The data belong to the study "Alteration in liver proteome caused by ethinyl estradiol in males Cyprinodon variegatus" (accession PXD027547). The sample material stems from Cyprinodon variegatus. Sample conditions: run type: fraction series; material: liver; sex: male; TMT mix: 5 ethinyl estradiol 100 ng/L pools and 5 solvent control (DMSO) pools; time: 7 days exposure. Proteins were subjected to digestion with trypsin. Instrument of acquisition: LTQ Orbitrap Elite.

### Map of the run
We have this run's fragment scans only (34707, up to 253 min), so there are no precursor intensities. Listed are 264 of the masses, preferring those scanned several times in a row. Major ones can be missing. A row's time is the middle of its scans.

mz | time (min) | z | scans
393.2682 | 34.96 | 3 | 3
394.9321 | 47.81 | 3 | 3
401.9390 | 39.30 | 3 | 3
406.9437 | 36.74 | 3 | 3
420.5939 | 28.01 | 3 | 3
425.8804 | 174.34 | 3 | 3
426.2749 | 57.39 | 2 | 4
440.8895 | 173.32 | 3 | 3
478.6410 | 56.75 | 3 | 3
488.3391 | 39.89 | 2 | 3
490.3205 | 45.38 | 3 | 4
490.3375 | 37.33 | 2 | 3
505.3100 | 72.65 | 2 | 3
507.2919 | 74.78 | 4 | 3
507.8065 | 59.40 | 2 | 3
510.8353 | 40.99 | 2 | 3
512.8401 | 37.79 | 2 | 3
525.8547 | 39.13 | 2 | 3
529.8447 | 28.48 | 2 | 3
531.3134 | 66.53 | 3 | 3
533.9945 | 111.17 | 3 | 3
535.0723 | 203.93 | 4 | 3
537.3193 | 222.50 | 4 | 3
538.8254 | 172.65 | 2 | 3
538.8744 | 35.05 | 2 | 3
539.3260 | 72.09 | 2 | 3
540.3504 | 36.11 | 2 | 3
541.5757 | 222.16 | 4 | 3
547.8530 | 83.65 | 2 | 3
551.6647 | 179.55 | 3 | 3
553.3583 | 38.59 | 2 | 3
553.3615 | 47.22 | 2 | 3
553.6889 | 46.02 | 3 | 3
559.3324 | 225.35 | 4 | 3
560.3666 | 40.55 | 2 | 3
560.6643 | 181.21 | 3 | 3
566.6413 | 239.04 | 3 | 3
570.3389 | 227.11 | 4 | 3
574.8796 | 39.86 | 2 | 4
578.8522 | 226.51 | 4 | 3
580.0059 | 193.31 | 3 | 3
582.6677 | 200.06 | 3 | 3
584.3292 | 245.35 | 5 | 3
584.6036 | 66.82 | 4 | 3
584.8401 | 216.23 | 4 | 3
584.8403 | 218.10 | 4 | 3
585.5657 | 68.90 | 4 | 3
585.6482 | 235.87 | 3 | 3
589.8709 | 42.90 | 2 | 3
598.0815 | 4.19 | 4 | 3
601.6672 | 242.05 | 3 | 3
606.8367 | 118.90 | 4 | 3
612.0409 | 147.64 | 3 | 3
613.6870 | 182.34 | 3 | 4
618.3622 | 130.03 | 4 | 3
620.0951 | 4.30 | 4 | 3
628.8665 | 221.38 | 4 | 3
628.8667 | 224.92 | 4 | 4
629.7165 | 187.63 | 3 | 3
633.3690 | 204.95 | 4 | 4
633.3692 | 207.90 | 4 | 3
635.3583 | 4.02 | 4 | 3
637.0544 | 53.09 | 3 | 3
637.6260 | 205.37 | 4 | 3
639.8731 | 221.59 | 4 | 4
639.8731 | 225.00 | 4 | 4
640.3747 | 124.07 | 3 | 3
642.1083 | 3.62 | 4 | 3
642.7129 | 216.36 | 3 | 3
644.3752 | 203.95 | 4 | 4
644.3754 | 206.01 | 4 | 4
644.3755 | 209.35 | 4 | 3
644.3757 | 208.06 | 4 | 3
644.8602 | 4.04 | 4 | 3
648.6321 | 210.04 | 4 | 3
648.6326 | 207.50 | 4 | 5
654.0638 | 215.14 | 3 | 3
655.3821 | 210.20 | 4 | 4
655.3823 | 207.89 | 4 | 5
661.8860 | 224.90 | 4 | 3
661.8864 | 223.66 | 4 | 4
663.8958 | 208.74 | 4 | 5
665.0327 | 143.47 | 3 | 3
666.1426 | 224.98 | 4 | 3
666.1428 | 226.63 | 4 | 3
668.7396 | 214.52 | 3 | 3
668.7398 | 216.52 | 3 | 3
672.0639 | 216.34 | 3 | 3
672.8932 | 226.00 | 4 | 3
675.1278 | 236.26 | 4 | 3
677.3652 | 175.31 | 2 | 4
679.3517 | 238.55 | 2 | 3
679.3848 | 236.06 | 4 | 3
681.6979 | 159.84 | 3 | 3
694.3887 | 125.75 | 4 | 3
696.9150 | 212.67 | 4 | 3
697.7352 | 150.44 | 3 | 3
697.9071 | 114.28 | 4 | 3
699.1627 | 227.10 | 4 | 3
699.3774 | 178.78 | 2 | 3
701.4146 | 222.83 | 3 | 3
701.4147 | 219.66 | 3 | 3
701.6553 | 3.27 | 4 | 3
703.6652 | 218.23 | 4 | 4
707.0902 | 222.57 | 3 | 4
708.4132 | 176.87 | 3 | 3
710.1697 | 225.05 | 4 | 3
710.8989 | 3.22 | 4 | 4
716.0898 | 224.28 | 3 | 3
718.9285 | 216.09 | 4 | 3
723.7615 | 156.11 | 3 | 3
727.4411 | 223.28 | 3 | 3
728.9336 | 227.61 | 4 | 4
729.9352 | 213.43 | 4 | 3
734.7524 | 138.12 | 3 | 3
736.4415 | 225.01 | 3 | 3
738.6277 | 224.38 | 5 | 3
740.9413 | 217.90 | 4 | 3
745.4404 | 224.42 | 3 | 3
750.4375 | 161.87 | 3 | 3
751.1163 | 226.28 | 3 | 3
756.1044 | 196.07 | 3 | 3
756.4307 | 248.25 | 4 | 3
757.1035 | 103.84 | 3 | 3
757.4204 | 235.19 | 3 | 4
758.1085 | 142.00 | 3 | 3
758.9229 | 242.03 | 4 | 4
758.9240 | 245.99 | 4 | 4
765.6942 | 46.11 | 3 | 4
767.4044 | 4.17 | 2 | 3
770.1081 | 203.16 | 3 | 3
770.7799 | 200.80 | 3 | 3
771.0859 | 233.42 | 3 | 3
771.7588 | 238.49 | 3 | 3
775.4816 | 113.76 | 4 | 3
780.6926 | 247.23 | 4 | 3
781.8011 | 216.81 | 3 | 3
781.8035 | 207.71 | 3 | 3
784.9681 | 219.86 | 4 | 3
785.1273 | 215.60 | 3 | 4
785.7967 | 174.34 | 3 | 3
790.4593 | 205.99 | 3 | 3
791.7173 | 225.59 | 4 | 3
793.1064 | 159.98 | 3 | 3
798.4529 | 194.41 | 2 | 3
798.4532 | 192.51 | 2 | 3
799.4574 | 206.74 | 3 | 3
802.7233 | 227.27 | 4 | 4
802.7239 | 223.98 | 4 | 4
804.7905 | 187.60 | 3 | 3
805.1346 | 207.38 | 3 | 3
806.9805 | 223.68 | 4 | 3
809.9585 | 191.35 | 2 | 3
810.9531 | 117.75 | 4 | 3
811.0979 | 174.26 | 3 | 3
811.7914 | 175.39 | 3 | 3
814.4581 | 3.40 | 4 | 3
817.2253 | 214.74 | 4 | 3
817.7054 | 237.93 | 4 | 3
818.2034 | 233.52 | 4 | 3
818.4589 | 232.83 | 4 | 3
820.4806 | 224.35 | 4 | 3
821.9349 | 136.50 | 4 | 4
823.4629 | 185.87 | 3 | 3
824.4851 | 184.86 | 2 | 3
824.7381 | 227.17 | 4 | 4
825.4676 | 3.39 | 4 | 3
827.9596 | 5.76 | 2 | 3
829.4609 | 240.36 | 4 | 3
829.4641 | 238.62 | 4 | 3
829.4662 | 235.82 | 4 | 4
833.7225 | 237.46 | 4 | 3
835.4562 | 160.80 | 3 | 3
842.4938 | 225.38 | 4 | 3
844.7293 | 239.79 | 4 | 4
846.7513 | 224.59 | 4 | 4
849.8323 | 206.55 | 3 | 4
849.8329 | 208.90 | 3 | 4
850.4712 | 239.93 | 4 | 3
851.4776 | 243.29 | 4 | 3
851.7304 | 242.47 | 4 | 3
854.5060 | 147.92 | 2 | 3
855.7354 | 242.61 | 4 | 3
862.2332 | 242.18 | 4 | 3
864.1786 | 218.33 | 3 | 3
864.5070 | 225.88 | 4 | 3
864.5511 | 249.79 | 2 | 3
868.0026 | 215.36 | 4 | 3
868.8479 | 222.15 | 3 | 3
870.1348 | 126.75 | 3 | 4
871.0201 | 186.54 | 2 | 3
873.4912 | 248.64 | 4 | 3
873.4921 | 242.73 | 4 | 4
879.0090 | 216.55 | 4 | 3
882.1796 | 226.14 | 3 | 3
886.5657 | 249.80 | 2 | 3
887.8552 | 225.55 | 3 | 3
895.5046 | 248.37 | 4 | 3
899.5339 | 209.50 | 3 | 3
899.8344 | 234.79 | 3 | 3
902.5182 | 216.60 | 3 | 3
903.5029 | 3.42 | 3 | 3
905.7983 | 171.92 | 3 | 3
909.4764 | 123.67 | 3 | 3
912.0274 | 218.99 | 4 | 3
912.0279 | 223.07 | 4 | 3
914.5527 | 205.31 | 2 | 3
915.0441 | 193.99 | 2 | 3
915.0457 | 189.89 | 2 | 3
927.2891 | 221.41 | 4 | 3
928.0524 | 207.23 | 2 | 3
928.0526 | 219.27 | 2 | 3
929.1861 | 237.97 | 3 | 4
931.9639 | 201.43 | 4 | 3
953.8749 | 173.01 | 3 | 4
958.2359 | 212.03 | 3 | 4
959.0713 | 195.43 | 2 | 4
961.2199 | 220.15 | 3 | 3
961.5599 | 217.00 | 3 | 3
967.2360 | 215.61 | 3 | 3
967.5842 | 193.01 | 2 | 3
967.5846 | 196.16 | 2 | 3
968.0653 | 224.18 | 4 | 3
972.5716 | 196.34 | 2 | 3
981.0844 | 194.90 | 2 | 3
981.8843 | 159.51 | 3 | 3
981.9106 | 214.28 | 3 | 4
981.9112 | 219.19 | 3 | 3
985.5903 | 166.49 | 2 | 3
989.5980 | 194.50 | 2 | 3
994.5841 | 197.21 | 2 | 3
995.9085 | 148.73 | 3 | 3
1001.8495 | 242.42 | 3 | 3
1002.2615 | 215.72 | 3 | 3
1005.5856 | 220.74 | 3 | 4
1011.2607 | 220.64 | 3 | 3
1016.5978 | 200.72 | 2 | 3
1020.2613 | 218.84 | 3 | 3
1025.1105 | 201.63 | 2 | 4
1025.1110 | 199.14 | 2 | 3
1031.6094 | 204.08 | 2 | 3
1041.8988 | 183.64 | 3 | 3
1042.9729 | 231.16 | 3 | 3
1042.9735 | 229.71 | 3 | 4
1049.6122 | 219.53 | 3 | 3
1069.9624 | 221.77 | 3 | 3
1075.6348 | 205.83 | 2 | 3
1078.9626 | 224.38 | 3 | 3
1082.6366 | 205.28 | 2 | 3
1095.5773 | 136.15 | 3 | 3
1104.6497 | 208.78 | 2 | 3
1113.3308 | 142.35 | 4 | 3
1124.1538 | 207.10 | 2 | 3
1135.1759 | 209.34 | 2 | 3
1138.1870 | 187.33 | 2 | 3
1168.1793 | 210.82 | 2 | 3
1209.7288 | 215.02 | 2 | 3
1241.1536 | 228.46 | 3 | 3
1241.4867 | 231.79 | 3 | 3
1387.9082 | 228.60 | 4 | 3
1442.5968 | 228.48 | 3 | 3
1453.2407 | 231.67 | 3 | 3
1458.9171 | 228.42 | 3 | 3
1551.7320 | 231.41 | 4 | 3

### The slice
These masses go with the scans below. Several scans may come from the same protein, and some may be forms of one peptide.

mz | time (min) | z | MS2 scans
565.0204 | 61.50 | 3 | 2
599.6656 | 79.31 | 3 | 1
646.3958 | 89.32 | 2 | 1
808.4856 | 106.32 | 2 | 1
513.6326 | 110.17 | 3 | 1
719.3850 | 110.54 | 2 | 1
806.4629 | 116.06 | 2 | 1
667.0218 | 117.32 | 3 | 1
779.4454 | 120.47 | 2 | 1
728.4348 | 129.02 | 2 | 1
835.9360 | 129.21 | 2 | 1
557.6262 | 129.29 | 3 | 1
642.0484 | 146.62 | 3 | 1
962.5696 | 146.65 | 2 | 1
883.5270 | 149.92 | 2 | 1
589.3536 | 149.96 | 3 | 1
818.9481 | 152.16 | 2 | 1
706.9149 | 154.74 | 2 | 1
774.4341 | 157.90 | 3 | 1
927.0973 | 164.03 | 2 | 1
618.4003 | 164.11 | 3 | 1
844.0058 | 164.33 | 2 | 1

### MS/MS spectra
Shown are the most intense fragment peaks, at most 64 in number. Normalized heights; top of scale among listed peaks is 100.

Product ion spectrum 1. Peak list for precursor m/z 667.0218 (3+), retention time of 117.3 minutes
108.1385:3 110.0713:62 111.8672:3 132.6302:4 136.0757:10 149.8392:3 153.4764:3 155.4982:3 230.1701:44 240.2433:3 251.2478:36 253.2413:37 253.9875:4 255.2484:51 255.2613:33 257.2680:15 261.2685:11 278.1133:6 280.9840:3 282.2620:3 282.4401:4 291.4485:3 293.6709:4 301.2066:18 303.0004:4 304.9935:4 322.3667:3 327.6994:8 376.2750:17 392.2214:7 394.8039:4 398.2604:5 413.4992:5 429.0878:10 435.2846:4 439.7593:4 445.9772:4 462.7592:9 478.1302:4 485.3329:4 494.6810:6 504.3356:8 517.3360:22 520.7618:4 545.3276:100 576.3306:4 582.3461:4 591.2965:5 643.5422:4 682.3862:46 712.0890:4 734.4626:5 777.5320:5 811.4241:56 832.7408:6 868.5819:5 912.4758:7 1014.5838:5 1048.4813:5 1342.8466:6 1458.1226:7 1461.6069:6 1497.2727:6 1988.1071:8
Interpretation: [+229.1629]-APFHELYNMYQK[+229.1629]
Conf.: 0.99
Ions assigned:
| m/z | ion |
|---|---|
| 110.0713 | imm(H) |
| 136.0757 | imm(Y) |
| 230.1701 | intact tag |
| 278.1133 | internal YN |
| 301.2066 | b1 |
| 376.2750 | y1 |
| 398.2604 | b2 |
| 462.7592 | b6(2+) |
| 504.3356 | y2 |
| 517.3360 | a3 |
| 545.3276 | b3 |
| 682.3862 | b4 |
| 811.4241 | b5 |
| 912.4758 | y5 |

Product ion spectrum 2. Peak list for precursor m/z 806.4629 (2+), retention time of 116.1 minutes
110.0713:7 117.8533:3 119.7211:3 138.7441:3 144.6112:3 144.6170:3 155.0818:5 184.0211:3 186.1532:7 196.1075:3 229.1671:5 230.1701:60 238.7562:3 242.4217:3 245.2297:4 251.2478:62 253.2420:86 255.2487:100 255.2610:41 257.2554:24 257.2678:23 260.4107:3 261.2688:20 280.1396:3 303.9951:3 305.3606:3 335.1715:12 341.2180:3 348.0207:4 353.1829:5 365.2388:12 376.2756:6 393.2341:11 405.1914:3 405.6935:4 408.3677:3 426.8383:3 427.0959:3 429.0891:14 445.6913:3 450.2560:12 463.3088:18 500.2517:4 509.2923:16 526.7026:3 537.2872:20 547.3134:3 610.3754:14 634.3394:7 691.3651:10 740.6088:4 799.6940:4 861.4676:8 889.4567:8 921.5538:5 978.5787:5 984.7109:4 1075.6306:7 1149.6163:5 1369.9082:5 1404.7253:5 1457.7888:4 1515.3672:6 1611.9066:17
Interpretation: [+229.1629]-YGSPGPTIFSK[+229.1629]
Conf.: 0.99
Ions assigned:
| m/z | ion |
|---|---|
| 230.1701 | intact tag |
| 353.1829 | internal PGPT |
| 365.2388 | a1 |
| 376.2756 | y1 |
| 393.2341 | b1 |
| 450.2560 | b2 |
| 463.3088 | y2 |
| 509.2923 | a3 |
| 537.2872 | b3 |
| 610.3754 | y3 |
| 634.3394 | b4 |
| 691.3651 | b5 |
| 861.4676 | a7 |
| 889.4567 | b7 |
| 921.5538 | y6 |
| 978.5787 | y7 |
| 1075.6306 | y8 |
| 1149.6163 | b9 |
| 1611.9066 | precursor |

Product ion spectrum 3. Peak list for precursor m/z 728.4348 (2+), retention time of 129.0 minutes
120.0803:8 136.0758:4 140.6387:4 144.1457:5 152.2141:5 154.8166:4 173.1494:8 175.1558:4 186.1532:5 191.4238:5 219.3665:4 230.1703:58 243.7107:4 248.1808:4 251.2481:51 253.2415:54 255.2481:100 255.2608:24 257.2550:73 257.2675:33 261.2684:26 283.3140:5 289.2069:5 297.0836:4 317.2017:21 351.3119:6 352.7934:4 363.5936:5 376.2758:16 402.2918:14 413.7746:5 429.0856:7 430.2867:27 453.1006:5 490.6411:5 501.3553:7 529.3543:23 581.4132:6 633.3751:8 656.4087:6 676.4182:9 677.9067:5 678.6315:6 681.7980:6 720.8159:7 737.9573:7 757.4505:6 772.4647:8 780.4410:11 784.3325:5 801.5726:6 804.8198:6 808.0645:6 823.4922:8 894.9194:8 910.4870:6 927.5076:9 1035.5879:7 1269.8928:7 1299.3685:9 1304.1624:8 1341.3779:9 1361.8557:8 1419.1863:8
Interpretation: [+229.1629]-SIVFFQEK[+229.1629]
Conf.: 0.99
Ions assigned:
| m/z | ion |
|---|---|
| 120.0803 | imm(F) |
| 230.1703 | intact tag |
| 289.2069 | a1 |
| 317.2017 | b1 |
| 376.2758 | y1 |
| 402.2918 | a2 |
| 430.2867 | b2 |
| 501.3553 | a3 |
| 529.3543 | b3 |
| 633.3751 | y3 |
| 676.4182 | b4 |
| 780.4410 | y4 |
| 823.4922 | b5 |
| 910.4870 | y5-17 |
| 927.5076 | y5 |

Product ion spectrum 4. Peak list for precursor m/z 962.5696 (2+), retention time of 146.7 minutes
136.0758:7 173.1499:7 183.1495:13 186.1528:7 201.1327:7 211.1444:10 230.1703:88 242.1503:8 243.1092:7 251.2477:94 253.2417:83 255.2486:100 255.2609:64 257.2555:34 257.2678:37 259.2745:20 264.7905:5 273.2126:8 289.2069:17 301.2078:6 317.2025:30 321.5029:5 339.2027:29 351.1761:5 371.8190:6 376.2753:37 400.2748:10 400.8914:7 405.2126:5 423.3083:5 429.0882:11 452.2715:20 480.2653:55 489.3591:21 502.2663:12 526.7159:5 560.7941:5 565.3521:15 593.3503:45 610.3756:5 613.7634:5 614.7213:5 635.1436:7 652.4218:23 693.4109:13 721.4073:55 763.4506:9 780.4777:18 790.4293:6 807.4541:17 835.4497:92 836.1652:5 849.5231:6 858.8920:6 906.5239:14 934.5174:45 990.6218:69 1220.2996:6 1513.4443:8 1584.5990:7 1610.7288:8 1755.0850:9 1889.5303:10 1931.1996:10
Interpretation: [+229.1629]-SYLQNVPLQYLK[+229.1629]
Conf.: 0.99
Ions assigned:
| m/z | ion |
|---|---|
| 136.0758 | imm(Y) |
| 230.1703 | intact tag |
| 289.2069 | a1 |
| 317.2025 | b1 |
| 339.2027 | internal PLQ |
| 376.2753 | y1 |
| 405.2126 | internal YLQ |
| 452.2715 | a2 |
| 480.2653 | b2 |
| 489.3591 | y2 |
| 502.2663 | internal PLQY |
| 565.3521 | a3 |
| 593.3503 | b3 |
| 652.4218 | y3 |
| 693.4109 | a4 |
| 721.4073 | b4 |
| 763.4506 | y4-17 |
| 780.4777 | y4 |
| 807.4541 | a5 |
| 835.4497 | b5 |
| 906.5239 | a6 |
| 934.5174 | b6 |
| 990.6218 | y6 |

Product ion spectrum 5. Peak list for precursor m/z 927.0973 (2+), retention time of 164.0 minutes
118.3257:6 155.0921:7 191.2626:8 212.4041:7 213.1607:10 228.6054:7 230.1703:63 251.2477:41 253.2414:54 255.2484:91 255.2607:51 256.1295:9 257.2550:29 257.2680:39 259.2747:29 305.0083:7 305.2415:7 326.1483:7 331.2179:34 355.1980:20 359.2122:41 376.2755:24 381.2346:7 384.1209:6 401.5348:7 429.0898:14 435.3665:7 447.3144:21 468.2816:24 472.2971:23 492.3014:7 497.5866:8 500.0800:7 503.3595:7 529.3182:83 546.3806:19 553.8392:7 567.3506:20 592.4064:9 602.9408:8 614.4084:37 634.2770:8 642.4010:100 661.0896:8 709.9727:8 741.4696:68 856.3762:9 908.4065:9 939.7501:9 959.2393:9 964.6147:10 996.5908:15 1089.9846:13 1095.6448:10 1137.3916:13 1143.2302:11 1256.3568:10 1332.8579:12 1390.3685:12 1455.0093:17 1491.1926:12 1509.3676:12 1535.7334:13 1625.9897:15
Interpretation: [+229.1629]-ELGLVPSAVLVVAK[+229.1629]
Conf.: 0.99
Ions assigned:
| m/z | ion |
|---|---|
| 230.1703 | intact tag |
| 256.1295 | internal PSA |
| 331.2179 | a1 |
| 355.1980 | internal VPSA |
| 359.2122 | b1 |
| 376.2755 | y1 |
| 447.3144 | y2 |
| 468.2816 | internal PSAVL |
| 472.2971 | b2 |
| 529.3182 | b3 |
| 546.3806 | y3 |
| 567.3506 | internal PSAVLV |
| 614.4084 | a4 |
| 642.4010 | b4 |
| 741.4696 | b5 |
| 996.5908 | b8 |

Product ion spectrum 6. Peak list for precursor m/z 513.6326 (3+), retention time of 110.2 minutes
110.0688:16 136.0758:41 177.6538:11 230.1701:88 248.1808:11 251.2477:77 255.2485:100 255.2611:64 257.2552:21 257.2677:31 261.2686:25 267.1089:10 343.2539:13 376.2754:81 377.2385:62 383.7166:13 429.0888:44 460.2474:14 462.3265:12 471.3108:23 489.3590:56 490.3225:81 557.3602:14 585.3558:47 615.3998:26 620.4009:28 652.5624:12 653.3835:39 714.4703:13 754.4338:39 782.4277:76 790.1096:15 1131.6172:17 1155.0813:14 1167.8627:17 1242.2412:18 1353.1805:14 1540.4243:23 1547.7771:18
Interpretation: [+229.1629]-FIYEHMIK[+229.1629]
Conf.: 0.99
Ions assigned:
| m/z | ion |
|---|---|
| 136.0758 | imm(Y) |
| 230.1701 | intact tag |
| 376.2754 | y1 |
| 377.2385 | b1 |
| 460.2474 | b5(2+) |
| 462.3265 | a2 |
| 489.3590 | y2 |
| 490.3225 | b2 |
| 620.4009 | y3 |
| 653.3835 | b3 |
| 754.4338 | a4 |
| 782.4277 | b4 |

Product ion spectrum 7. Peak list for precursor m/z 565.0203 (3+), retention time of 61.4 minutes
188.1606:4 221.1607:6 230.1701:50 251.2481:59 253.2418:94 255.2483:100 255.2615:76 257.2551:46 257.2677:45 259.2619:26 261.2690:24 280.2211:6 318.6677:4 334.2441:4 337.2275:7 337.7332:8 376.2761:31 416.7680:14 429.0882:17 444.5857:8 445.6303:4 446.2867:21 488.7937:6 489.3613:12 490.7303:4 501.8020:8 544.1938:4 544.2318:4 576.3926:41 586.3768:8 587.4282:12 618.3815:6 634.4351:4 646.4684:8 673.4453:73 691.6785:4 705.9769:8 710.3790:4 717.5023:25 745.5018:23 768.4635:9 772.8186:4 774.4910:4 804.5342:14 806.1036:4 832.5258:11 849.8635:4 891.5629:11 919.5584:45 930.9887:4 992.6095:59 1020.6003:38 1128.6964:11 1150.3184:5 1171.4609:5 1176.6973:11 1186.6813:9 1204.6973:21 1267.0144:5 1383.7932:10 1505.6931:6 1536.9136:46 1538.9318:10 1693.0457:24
Interpretation: [+229.1629]-K[+229.1629]SASSTPSIK[+229.1629]
Conf.: 0.99
Ions assigned:
| m/z | ion |
|---|---|
| 230.1701 | intact tag |
| 337.2275 | y4(2+) |
| 337.7332 | b2(2+) |
| 376.2761 | y1 |
| 416.7680 | b4(2+) |
| 489.3613 | y2 |
| 501.8020 | b6-18(2+) |
| 576.3926 | y3 |
| 587.4282 | b1 |
| 646.4684 | a2 |
| 673.4453 | y4 |
| 717.5023 | a3 |
| 745.5018 | b3 |
| 774.4910 | y5 |
| 804.5342 | a4 |
| 832.5258 | b4 |
| 891.5629 | a5 |
| 919.5584 | b5 |
| 992.6095 | a6 |
| 1020.6003 | b6 |
| 1176.6973 | a8 |
| 1186.6813 | b8-18 |
| 1204.6973 | b8 |
| 1693.0457 | precursor |

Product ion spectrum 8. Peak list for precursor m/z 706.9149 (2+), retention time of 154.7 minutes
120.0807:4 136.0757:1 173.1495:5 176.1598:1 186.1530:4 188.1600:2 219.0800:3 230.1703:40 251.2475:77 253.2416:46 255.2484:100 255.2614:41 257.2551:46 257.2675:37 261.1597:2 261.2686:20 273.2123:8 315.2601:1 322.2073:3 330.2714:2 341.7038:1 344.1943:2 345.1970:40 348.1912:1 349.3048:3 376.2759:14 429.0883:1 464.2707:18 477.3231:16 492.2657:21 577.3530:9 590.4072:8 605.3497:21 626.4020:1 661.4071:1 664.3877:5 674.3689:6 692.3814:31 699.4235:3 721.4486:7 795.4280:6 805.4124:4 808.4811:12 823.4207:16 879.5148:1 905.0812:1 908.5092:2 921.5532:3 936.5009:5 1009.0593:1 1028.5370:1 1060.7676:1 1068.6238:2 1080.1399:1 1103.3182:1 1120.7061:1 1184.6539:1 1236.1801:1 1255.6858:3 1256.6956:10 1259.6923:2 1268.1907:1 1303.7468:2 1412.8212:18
Interpretation: [+229.1629]-DFLSMITK[+229.1629]
Conf.: 0.99
Ions assigned:
| m/z | ion |
|---|---|
| 120.0807 | imm(F) |
| 230.1703 | intact tag |
| 345.1970 | b1 |
| 348.1912 | internal FLS |
| 376.2759 | y1 |
| 464.2707 | a2 |
| 477.3231 | y2 |
| 492.2657 | b2 |
| 577.3530 | a3 |
| 590.4072 | y3 |
| 605.3497 | b3 |
| 664.3877 | a4 |
| 674.3689 | b4-18 |
| 692.3814 | b4 |
| 721.4486 | y4 |
| 795.4280 | a5 |
| 805.4124 | b5-18 |
| 808.4811 | y5 |
| 823.4207 | b5 |
| 908.5092 | a6 |
| 936.5009 | b6 |
| 1068.6238 | y7 |
| 1412.8212 | precursor |

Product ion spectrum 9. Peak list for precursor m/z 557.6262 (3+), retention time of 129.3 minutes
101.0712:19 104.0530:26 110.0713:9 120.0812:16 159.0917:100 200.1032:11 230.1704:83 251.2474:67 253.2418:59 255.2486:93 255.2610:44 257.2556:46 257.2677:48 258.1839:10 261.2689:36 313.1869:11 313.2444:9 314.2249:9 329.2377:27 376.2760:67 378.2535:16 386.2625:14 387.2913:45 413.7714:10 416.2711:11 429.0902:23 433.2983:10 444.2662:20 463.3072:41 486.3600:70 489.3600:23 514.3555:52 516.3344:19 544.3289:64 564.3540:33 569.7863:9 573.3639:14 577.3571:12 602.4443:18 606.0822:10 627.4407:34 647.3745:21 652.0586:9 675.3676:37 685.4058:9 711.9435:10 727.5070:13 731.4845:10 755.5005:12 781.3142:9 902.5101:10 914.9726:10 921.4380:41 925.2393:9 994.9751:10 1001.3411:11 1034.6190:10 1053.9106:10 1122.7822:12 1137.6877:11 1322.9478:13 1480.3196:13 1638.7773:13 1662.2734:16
Interpretation: [+229.1629]-VSQMMDWTSK[+229.1629]
Conf.: 0.99
Ions assigned:
| m/z | ion |
|---|---|
| 101.0712 | imm(Q) |
| 104.0530 | imm(M) |
| 159.0917 | imm(W) |
| 230.1704 | intact tag |
| 329.2377 | b1 |
| 376.2760 | y1 |
| 416.2711 | b2 |
| 463.3072 | y2 |
| 516.3344 | a3 |
| 544.3289 | b3 |
| 564.3540 | y3 |
| 647.3745 | a4 |
| 675.3676 | b4 |
| 921.4380 | b6 |

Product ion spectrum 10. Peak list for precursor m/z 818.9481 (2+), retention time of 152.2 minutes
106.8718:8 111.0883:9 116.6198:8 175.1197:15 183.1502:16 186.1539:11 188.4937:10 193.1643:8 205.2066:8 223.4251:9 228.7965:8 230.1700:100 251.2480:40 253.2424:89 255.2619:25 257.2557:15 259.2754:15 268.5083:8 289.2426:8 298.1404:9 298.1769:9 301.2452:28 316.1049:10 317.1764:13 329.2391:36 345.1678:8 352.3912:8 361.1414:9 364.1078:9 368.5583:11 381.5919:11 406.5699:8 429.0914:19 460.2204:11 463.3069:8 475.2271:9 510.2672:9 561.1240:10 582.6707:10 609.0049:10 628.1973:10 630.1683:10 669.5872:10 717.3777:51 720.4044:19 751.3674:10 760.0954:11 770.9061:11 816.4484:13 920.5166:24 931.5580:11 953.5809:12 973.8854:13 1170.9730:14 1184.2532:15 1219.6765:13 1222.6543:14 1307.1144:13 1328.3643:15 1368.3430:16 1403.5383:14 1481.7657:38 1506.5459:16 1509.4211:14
Interpretation: [+229.1629]-VWSDVTPLSFTR
Conf.: 0.99
Ions assigned:
| m/z | ion |
|---|---|
| 175.1197 | y1 |
| 230.1700 | intact tag |
| 301.2452 | a1 |
| 329.2391 | b1 |
| 510.2672 | y4 |
| 717.3777 | b4 |
| 720.4044 | y6 |
| 816.4484 | b5 |
| 920.5166 | y8 |

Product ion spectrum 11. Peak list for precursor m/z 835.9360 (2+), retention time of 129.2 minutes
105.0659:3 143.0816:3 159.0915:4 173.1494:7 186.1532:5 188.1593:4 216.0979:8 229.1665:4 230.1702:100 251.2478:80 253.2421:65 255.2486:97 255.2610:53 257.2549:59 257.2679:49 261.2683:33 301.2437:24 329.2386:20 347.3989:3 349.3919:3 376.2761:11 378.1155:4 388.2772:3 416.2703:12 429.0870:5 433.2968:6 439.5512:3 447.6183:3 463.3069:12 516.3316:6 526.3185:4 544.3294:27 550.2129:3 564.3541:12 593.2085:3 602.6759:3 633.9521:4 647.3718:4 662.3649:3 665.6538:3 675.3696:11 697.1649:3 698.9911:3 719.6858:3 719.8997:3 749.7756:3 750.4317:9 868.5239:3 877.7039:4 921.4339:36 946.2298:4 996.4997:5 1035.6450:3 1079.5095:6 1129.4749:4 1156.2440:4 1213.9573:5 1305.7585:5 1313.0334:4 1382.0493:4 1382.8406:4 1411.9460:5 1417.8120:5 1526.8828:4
Same neutral mass as scan 9, at another charge and at about the same time. Shared peaks include scan 9's b1, b2, b3, b4, b6, y1, y2 and y3.
Interpretation: [+229.1629]-VSQMMDWTSK[+229.1629]
Conf.: 0.99
Ions assigned:
| m/z | ion |
|---|---|
| 159.0915 | imm(W) |
| 230.1702 | intact tag |
| 301.2437 | a1 |
| 329.2386 | b1 |
| 376.2761 | y1 |
| 378.1155 | internal MMD |
| 388.2772 | a2 |
| 416.2703 | b2 |
| 463.3069 | y2 |
| 516.3316 | a3 |
| 526.3185 | b3-18 |
| 544.3294 | b3 |
| 564.3541 | y3 |
| 647.3718 | a4 |
| 675.3696 | b4 |
| 750.4317 | y4 |
| 921.4339 | b6 |
| 996.4997 | y6 |

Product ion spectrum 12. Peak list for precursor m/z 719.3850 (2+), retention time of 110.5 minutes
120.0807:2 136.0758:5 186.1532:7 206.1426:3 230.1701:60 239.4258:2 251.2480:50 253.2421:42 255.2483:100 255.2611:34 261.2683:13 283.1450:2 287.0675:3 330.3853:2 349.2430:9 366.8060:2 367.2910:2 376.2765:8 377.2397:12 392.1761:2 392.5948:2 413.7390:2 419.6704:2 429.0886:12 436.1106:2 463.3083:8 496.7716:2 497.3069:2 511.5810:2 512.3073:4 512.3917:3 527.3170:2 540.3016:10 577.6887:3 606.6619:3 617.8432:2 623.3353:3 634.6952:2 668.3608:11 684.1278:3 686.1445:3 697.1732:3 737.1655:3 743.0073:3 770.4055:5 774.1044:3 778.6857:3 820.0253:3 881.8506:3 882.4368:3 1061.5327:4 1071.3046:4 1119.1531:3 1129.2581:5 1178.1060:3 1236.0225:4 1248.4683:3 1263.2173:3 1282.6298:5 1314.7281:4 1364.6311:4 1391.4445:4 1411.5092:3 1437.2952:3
Interpretation: [+229.1629]-FYQFC[+57.0215]SK[+229.1629]
Conf.: 0.99
Ions assigned:
| m/z | ion |
|---|---|
| 120.0807 | imm(F) |
| 136.0758 | imm(Y) |
| 230.1701 | intact tag |
| 349.2430 | a1 |
| 376.2765 | y1 |
| 377.2397 | b1 |
| 463.3083 | y2 |
| 512.3073 | a2 |
| 540.3016 | b2 |
| 623.3353 | y3 |
| 668.3608 | b3 |
| 770.4055 | y4 |
| 1061.5327 | y6 |

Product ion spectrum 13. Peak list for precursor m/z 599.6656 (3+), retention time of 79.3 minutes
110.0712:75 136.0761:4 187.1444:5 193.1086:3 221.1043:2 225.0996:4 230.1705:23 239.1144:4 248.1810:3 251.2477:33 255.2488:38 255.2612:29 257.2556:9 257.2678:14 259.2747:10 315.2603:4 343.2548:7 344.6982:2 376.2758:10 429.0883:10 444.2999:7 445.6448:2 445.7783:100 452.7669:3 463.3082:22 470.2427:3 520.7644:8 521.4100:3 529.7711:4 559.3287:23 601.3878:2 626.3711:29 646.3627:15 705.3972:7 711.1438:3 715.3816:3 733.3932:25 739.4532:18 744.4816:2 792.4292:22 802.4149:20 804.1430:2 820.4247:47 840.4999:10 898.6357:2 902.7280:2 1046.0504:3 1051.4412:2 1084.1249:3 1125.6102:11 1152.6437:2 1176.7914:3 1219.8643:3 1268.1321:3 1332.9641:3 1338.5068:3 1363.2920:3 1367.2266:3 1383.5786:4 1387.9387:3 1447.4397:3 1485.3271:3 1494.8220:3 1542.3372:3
Interpretation: [+229.1629]-ITDSSSHTLYSK[+229.1629]
Conf.: 0.99
Ions assigned:
| m/z | ion |
|---|---|
| 110.0712 | imm(H) |
| 136.0761 | imm(Y) |
| 221.1043 | internal HT-18 |
| 225.0996 | internal SH |
| 230.1705 | intact tag |
| 239.1144 | internal HT |
| 315.2603 | a1 |
| 343.2548 | b1 |
| 376.2758 | y1 |
| 444.2999 | b2 |
| 463.3082 | y2 |
| 470.2427 | b7-18(2+) |
| 520.7644 | b8-18(2+) |
| 529.7711 | b8(2+) |
| 559.3287 | b3 |
| 626.3711 | y3 |
| 646.3627 | b4 |
| 705.3972 | a5 |
| 715.3816 | b5-18 |
| 733.3932 | b5 |
| 739.4532 | y4 |
| 792.4292 | a6 |
| 802.4149 | b6-18 |
| 820.4247 | b6 |
| 840.4999 | y5 |

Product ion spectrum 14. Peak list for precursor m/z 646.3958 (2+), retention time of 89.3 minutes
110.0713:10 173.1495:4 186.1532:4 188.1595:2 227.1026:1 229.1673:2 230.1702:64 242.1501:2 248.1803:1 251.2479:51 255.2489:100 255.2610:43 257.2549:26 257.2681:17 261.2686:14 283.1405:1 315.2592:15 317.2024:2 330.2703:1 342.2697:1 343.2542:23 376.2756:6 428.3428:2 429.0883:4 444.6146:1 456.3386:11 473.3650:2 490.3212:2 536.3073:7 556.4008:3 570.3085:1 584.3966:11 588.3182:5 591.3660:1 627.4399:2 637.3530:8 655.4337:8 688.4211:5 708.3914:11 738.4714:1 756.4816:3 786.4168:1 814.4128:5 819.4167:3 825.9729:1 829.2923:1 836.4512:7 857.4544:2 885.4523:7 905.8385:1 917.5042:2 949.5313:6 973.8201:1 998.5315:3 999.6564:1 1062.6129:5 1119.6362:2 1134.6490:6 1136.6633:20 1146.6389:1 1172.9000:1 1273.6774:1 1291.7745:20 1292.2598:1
Interpretation: [+229.1629]-LLQATC[+57.0215]K[+229.1629]
Conf.: 0.99
Ions assigned:
| m/z | ion |
|---|---|
| 230.1702 | intact tag |
| 315.2592 | a1 |
| 343.2542 | b1 |
| 376.2756 | y1 |
| 428.3428 | a2 |
| 456.3386 | b2 |
| 536.3073 | y2 |
| 556.4008 | a3 |
| 584.3966 | b3 |
| 627.4399 | a4 |
| 637.3530 | y3 |
| 655.4337 | b4 |
| 708.3914 | y4 |
| 738.4714 | b5-18 |
| 756.4816 | b5 |
| 819.4167 | y5-17 |
| 836.4512 | y5 |
| 949.5313 | y6 |
| 1291.7745 | precursor |

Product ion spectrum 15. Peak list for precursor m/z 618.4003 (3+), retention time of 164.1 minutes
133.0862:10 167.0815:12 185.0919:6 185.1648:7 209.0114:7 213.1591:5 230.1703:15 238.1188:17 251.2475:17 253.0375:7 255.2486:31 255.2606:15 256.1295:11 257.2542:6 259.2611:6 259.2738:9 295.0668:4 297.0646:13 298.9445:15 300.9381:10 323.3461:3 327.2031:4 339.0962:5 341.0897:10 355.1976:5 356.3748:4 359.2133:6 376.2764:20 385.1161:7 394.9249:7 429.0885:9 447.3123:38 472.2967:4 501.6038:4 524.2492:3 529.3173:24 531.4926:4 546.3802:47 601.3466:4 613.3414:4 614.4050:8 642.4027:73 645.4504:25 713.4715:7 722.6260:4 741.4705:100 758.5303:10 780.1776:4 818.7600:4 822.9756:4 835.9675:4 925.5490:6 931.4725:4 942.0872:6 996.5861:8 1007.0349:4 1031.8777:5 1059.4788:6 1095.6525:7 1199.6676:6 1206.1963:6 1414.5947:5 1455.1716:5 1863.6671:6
Same neutral mass as scan 5, at another charge and at about the same time. Shared peaks include that scan's b2, b3, b4, b5, b8, y1, y2 and y3.
Interpretation: [+229.1629]-ELGLVPSAVLVVAK[+229.1629]
Conf.: 0.99
Ions assigned:
| m/z | ion |
|---|---|
| 167.0815 | internal PS-18 |
| 185.0919 | internal PS |
| 185.1648 | internal LV-28 |
| 213.1591 | internal LV |
| 230.1703 | intact tag |
| 238.1188 | internal PSA-18 |
| 256.1295 | internal PSA |
| 355.1976 | internal VPSA |
| 359.2133 | b1 |
| 376.2764 | y1 |
| 447.3123 | y2 |
| 472.2967 | b2 |
| 529.3173 | b3 |
| 546.3802 | y3 |
| 614.4050 | a4 |
| 642.4027 | b4 |
| 645.4504 | y4 |
| 713.4715 | a5 |
| 741.4705 | b5 |
| 758.5303 | y5 |
| 925.5490 | b7 |
| 996.5861 | b8 |
| 1095.6525 | b9 |

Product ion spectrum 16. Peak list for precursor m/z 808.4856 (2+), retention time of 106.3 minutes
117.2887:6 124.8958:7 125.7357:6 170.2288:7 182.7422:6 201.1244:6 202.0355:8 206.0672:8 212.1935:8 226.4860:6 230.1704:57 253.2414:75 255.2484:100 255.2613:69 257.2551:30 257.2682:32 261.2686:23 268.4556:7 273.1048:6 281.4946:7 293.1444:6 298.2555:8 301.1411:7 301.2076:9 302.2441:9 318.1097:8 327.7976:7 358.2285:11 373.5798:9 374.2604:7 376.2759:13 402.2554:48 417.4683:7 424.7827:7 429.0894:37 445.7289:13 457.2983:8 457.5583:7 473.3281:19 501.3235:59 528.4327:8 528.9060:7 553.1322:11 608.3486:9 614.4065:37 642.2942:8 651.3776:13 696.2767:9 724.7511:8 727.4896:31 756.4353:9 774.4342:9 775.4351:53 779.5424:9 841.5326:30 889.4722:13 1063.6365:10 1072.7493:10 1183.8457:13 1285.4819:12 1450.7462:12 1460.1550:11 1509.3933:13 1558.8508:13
Interpretation: [+229.1629]-ATVILNPAAC[+57.0215]K[+229.1629]
Conf.: 0.99
Ions assigned:
| m/z | ion |
|---|---|
| 230.1704 | intact tag |
| 301.2076 | b1 |
| 374.2604 | a2 |
| 376.2759 | y1 |
| 402.2554 | b2 |
| 473.3281 | a3 |
| 501.3235 | b3 |
| 614.4065 | b4 |
| 727.4896 | b5 |
| 775.4351 | y5 |
| 841.5326 | b6 |
| 889.4722 | y6 |
| 1063.6365 | b9-17 |

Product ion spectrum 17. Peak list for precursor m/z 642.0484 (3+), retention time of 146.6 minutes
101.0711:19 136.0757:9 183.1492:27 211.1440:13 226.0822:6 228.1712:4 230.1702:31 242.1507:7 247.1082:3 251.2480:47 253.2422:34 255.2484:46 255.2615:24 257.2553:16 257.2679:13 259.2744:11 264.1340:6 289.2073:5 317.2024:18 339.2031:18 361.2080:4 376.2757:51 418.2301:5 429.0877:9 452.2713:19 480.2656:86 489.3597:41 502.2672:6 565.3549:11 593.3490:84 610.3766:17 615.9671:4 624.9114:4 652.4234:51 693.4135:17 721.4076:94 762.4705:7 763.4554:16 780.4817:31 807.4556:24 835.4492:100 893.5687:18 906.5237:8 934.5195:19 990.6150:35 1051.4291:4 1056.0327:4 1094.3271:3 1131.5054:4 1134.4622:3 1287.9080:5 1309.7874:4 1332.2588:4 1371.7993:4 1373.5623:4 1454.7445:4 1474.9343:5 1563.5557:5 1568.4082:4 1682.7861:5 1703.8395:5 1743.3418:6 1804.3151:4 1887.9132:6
Same neutral mass as scan 4, at another charge and at about the same time. Shared peaks include scan 4's b4, b5, b6, y1, y2, y3, y4 and y6.
Interpretation: [+229.1629]-SYLQNVPLQYLK[+229.1629]
Conf.: 0.99
Ions assigned:
| m/z | ion |
|---|---|
| 101.0711 | imm(Q) |
| 136.0757 | imm(Y) |
| 183.1492 | internal PL-28 |
| 211.1440 | internal PL |
| 230.1702 | intact tag |
| 242.1507 | internal LQ |
| 289.2073 | a1 |
| 317.2024 | b1 |
| 339.2031 | internal PLQ |
| 376.2757 | y1 |
| 452.2713 | a2 |
| 480.2656 | b2 |
| 489.3597 | y2 |
| 502.2672 | internal PLQY |
| 565.3549 | a3 |
| 593.3490 | b3 |
| 652.4234 | y3 |
| 693.4135 | a4 |
| 721.4076 | b4 |
| 762.4705 | y4-18 |
| 763.4554 | y4-17 |
| 780.4817 | y4 |
| 807.4556 | a5 |
| 835.4492 | b5 |
| 893.5687 | y5 |
| 906.5237 | a6 |
| 934.5195 | b6 |
| 990.6150 | y6 |

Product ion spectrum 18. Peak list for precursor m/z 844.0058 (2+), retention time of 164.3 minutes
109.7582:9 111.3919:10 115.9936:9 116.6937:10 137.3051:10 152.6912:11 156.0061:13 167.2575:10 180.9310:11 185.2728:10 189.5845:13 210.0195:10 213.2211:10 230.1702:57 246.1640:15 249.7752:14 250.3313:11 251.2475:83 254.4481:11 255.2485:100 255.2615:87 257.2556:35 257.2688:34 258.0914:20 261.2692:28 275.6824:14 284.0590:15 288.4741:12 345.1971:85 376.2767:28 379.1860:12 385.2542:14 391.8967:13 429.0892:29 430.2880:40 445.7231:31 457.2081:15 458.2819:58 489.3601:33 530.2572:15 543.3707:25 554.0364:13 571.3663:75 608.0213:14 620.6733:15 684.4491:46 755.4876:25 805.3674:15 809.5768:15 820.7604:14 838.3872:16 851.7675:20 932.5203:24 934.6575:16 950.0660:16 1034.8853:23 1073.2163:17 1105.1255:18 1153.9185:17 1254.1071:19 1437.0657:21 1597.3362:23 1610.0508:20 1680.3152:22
Interpretation: [+229.1629]-DLIIAPC[+57.0215]WLK[+229.1629]
Conf.: 0.99
Ions assigned:
| m/z | ion |
|---|---|
| 230.1702 | intact tag |
| 345.1971 | b1 |
| 376.2767 | y1 |
| 430.2880 | a2 |
| 458.2819 | b2 |
| 489.3601 | y2 |
| 543.3707 | a3 |
| 571.3663 | b3 |
| 684.4491 | b4 |
| 755.4876 | b5 |
| 932.5203 | y5 |

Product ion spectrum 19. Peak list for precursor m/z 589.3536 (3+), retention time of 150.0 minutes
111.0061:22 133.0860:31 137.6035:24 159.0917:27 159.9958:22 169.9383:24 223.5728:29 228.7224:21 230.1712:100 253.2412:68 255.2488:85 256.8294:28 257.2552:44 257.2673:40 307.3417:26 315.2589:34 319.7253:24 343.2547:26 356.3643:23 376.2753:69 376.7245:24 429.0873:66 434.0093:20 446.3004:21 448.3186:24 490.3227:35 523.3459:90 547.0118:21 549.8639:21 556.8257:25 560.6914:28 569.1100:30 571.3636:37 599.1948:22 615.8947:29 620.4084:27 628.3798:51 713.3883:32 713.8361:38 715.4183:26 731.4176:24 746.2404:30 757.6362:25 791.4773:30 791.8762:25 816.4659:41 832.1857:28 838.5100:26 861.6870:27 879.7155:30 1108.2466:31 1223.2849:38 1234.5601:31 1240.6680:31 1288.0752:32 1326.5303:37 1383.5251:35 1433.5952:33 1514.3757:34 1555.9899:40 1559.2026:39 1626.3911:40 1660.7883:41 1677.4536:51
Interpretation: [+229.1629]-LLDGSTINTVFK[+229.1629]
Conf.: 0.99
Ions assigned:
| m/z | ion |
|---|---|
| 230.1712 | intact tag |
| 315.2589 | a1 |
| 343.2547 | b1 |
| 376.2753 | y1 |
| 523.3459 | y2 |
| 571.3636 | b3 |
| 628.3798 | b4 |
| 715.4183 | b5 |
| 816.4659 | b6 |

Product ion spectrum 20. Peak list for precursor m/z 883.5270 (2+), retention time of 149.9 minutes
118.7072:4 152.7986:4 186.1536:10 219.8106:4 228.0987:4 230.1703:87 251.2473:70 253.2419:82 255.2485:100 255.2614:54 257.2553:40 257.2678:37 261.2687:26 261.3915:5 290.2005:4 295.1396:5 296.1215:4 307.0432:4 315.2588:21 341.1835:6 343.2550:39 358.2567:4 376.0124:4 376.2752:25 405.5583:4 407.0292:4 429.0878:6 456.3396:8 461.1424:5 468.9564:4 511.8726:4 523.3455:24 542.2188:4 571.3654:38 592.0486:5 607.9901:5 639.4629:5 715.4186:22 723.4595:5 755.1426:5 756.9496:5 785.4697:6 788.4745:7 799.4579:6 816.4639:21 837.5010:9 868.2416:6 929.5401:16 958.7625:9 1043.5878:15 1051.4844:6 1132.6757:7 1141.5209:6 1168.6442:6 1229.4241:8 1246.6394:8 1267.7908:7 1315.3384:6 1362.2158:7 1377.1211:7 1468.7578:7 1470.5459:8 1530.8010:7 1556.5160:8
Same neutral mass as scan 19, at another charge and at about the same time. Recurring here: scan 19's b1, b3, b5, b6, y1 and y2.
Interpretation: [+229.1629]-LLDGSTINTVFK[+229.1629]
Conf.: 0.99
Ions assigned:
| m/z | ion |
|---|---|
| 230.1703 | intact tag |
| 315.2588 | a1 |
| 343.2550 | b1 |
| 376.2752 | y1 |
| 456.3396 | b2 |
| 523.3455 | y2 |
| 571.3654 | b3 |
| 715.4186 | b5 |
| 723.4595 | y4 |
| 788.4745 | a6 |
| 816.4639 | b6 |
| 837.5010 | y5 |
| 929.5401 | b7 |
| 1043.5878 | b8 |

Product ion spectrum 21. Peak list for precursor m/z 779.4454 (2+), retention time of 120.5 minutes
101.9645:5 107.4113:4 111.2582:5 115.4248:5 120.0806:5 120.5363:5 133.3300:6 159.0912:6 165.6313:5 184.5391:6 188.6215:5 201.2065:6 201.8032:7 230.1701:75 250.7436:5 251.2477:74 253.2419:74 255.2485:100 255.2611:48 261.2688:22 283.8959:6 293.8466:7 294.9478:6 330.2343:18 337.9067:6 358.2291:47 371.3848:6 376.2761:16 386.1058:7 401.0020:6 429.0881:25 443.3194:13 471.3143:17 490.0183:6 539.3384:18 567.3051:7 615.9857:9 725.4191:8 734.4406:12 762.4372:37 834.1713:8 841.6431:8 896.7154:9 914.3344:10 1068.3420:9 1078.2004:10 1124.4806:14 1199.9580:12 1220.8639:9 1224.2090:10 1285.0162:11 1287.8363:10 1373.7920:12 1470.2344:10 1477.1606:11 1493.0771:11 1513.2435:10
Interpretation: [+229.1629]-QLYQAWYK[+229.1629]
Conf.: 0.80
Ions assigned:
| m/z | ion |
|---|---|
| 159.0912 | imm(W) |
| 230.1701 | intact tag |
| 330.2343 | a1 |
| 358.2291 | b1 |
| 376.2761 | y1 |
| 443.3194 | a2 |
| 471.3143 | b2 |
| 539.3384 | y2 |
| 725.4191 | y3 |
| 734.4406 | a4 |
| 762.4372 | b4 |

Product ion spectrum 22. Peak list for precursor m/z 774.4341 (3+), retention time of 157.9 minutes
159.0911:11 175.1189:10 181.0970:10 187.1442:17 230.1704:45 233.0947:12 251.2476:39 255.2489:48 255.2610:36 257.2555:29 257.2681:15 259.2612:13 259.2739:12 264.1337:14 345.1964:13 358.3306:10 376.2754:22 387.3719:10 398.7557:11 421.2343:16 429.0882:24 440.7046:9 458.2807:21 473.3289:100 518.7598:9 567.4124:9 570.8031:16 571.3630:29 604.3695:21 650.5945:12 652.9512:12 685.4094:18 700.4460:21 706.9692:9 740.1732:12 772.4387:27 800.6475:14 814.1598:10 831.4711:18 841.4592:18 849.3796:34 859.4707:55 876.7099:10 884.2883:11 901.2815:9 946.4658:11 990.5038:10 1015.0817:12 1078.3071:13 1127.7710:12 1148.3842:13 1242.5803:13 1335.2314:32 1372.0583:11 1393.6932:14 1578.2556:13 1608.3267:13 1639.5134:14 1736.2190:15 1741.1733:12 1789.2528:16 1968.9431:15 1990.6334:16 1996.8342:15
Interpretation: [+229.1629]-DILNSSPTTMTITIMPK[+229.1629]
Conf.: 0.99
Ions assigned:
| m/z | ion |
|---|---|
| 230.1704 | intact tag |
| 345.1964 | b1 |
| 376.2754 | y1 |
| 458.2807 | b2 |
| 473.3289 | y2 |
| 571.3630 | b3 |
| 604.3695 | y3 |
| 685.4094 | b4 |
| 772.4387 | b5 |
| 831.4711 | a6 |
| 841.4592 | b6-18 |
| 859.4707 | b6 |

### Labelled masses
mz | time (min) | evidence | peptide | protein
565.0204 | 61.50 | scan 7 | [+229.1629]-K[+229.1629]SASSTPSIK[+229.1629] | Coronin (A0A3Q2EJQ5)
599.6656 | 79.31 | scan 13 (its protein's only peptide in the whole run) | [+229.1629]-ITDSSSHTLYSK[+229.1629] | Transmembrane p24 trafficking protein 10 (A0A3Q2DK04) (rests on one peptide)
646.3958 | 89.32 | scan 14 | [+229.1629]-LLQATC[+57.0215]K[+229.1629] | Glucuronokinase with putative uridyl pyrophosphorylase (A0A3Q2CA97)
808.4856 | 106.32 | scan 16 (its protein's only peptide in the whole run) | [+229.1629]-ATVILNPAAC[+57.0215]K[+229.1629] | Acylglycerol kinase, mitochondrial (A0A3Q2FH24) (rests on one peptide)
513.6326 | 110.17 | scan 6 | [+229.1629]-FIYEHMIK[+229.1629] | Syndecan binding protein (syntenin) 2 (A0A3Q2D0M7)
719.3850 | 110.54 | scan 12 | [+229.1629]-FYQFC[+57.0215]SK[+229.1629] | Glucuronokinase with putative uridyl pyrophosphorylase (A0A3Q2CA97)
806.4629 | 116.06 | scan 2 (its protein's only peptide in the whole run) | [+229.1629]-YGSPGPTIFSK[+229.1629] | Histidine triad nucleotide binding protein 2 (A0A3Q2D3Z7) (rests on one peptide)
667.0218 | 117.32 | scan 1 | [+229.1629]-APFHELYNMYQK[+229.1629] | Unconventional myosin-VI (A0A3Q2CIV2)
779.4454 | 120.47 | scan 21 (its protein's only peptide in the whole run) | [+229.1629]-QLYQAWYK[+229.1629] (uncertain) | Transmembrane protein 177 (A0A3Q2CN22), if the peptide is right (rests on one peptide)
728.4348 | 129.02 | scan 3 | [+229.1629]-SIVFFQEK[+229.1629] | UDP-glucuronosyltransferase (A0A3Q2DZR8)
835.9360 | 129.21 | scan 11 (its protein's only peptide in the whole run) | [+229.1629]-VSQMMDWTSK[+229.1629] | Dolichyl-diphosphooligosaccharide--protein glycosyltransferase subunit MAGT1 (A0A3Q2EEY8) (rests on one peptide)
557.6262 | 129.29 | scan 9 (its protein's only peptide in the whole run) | [+229.1629]-VSQMMDWTSK[+229.1629] | Dolichyl-diphosphooligosaccharide--protein glycosyltransferase subunit MAGT1 (A0A3Q2EEY8) (rests on one peptide)
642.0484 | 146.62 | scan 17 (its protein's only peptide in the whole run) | [+229.1629]-SYLQNVPLQYLK[+229.1629] | NADH dehydrogenase [ubiquinone] 1 alpha subcomplex subunit 10, mitochondrial (A0A3Q2E5M2) (rests on one peptide)
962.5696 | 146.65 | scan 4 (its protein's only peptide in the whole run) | [+229.1629]-SYLQNVPLQYLK[+229.1629] | NADH dehydrogenase [ubiquinone] 1 alpha subcomplex subunit 10, mitochondrial (A0A3Q2E5M2) (rests on one peptide)
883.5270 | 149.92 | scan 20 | [+229.1629]-LLDGSTINTVFK[+229.1629] | UBX domain protein 1 (A0A3Q2CWJ1)
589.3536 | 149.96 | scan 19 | [+229.1629]-LLDGSTINTVFK[+229.1629] | UBX domain protein 1 (A0A3Q2CWJ1)
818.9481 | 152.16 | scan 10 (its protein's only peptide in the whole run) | [+229.1629]-VWSDVTPLSFTR | 72 kDa type IV collagenase (A0A3Q2D9W6) (rests on one peptide)
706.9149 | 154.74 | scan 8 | [+229.1629]-DFLSMITK[+229.1629] | UDP-glucuronosyltransferase (A0A3Q2DZR8)
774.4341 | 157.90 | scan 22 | [+229.1629]-DILNSSPTTMTITIMPK[+229.1629] | Syndecan binding protein (syntenin) 2 (A0A3Q2D0M7)
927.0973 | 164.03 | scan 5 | [+229.1629]-ELGLVPSAVLVVAK[+229.1629] | UBX domain protein 1 (A0A3Q2CWJ1)
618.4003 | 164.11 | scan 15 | [+229.1629]-ELGLVPSAVLVVAK[+229.1629] | UBX domain protein 1 (A0A3Q2CWJ1)
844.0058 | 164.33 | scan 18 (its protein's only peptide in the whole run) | [+229.1629]-DLIIAPC[+57.0215]WLK[+229.1629] | Large ribosomal subunit protein mL51 (A0A3Q2C6N0) (rests on one peptide)

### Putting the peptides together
- Scans 3 and 8: 2 peptides of UDP-glucuronosyltransferase (A0A3Q2DZR8). These scans cover residues 114-121 and 219-226 of its 529 residues.
- Scans 5, 15, 19 and 20: 2 peptides of UBX domain protein 1 (A0A3Q2CWJ1). These scans cover residues 232-243 and 289-302 of its 309 residues.
- Scans 6 and 22: 2 peptides of Syndecan binding protein (syntenin) 2 (A0A3Q2D0M7). These scans cover residues 260-284 of its 285 residues.
- Scans 12 and 14: 2 peptides of Glucuronokinase with putative uridyl pyrophosphorylase (A0A3Q2CA97). These scans cover residues 302-308 and 310-316 of its 536 residues.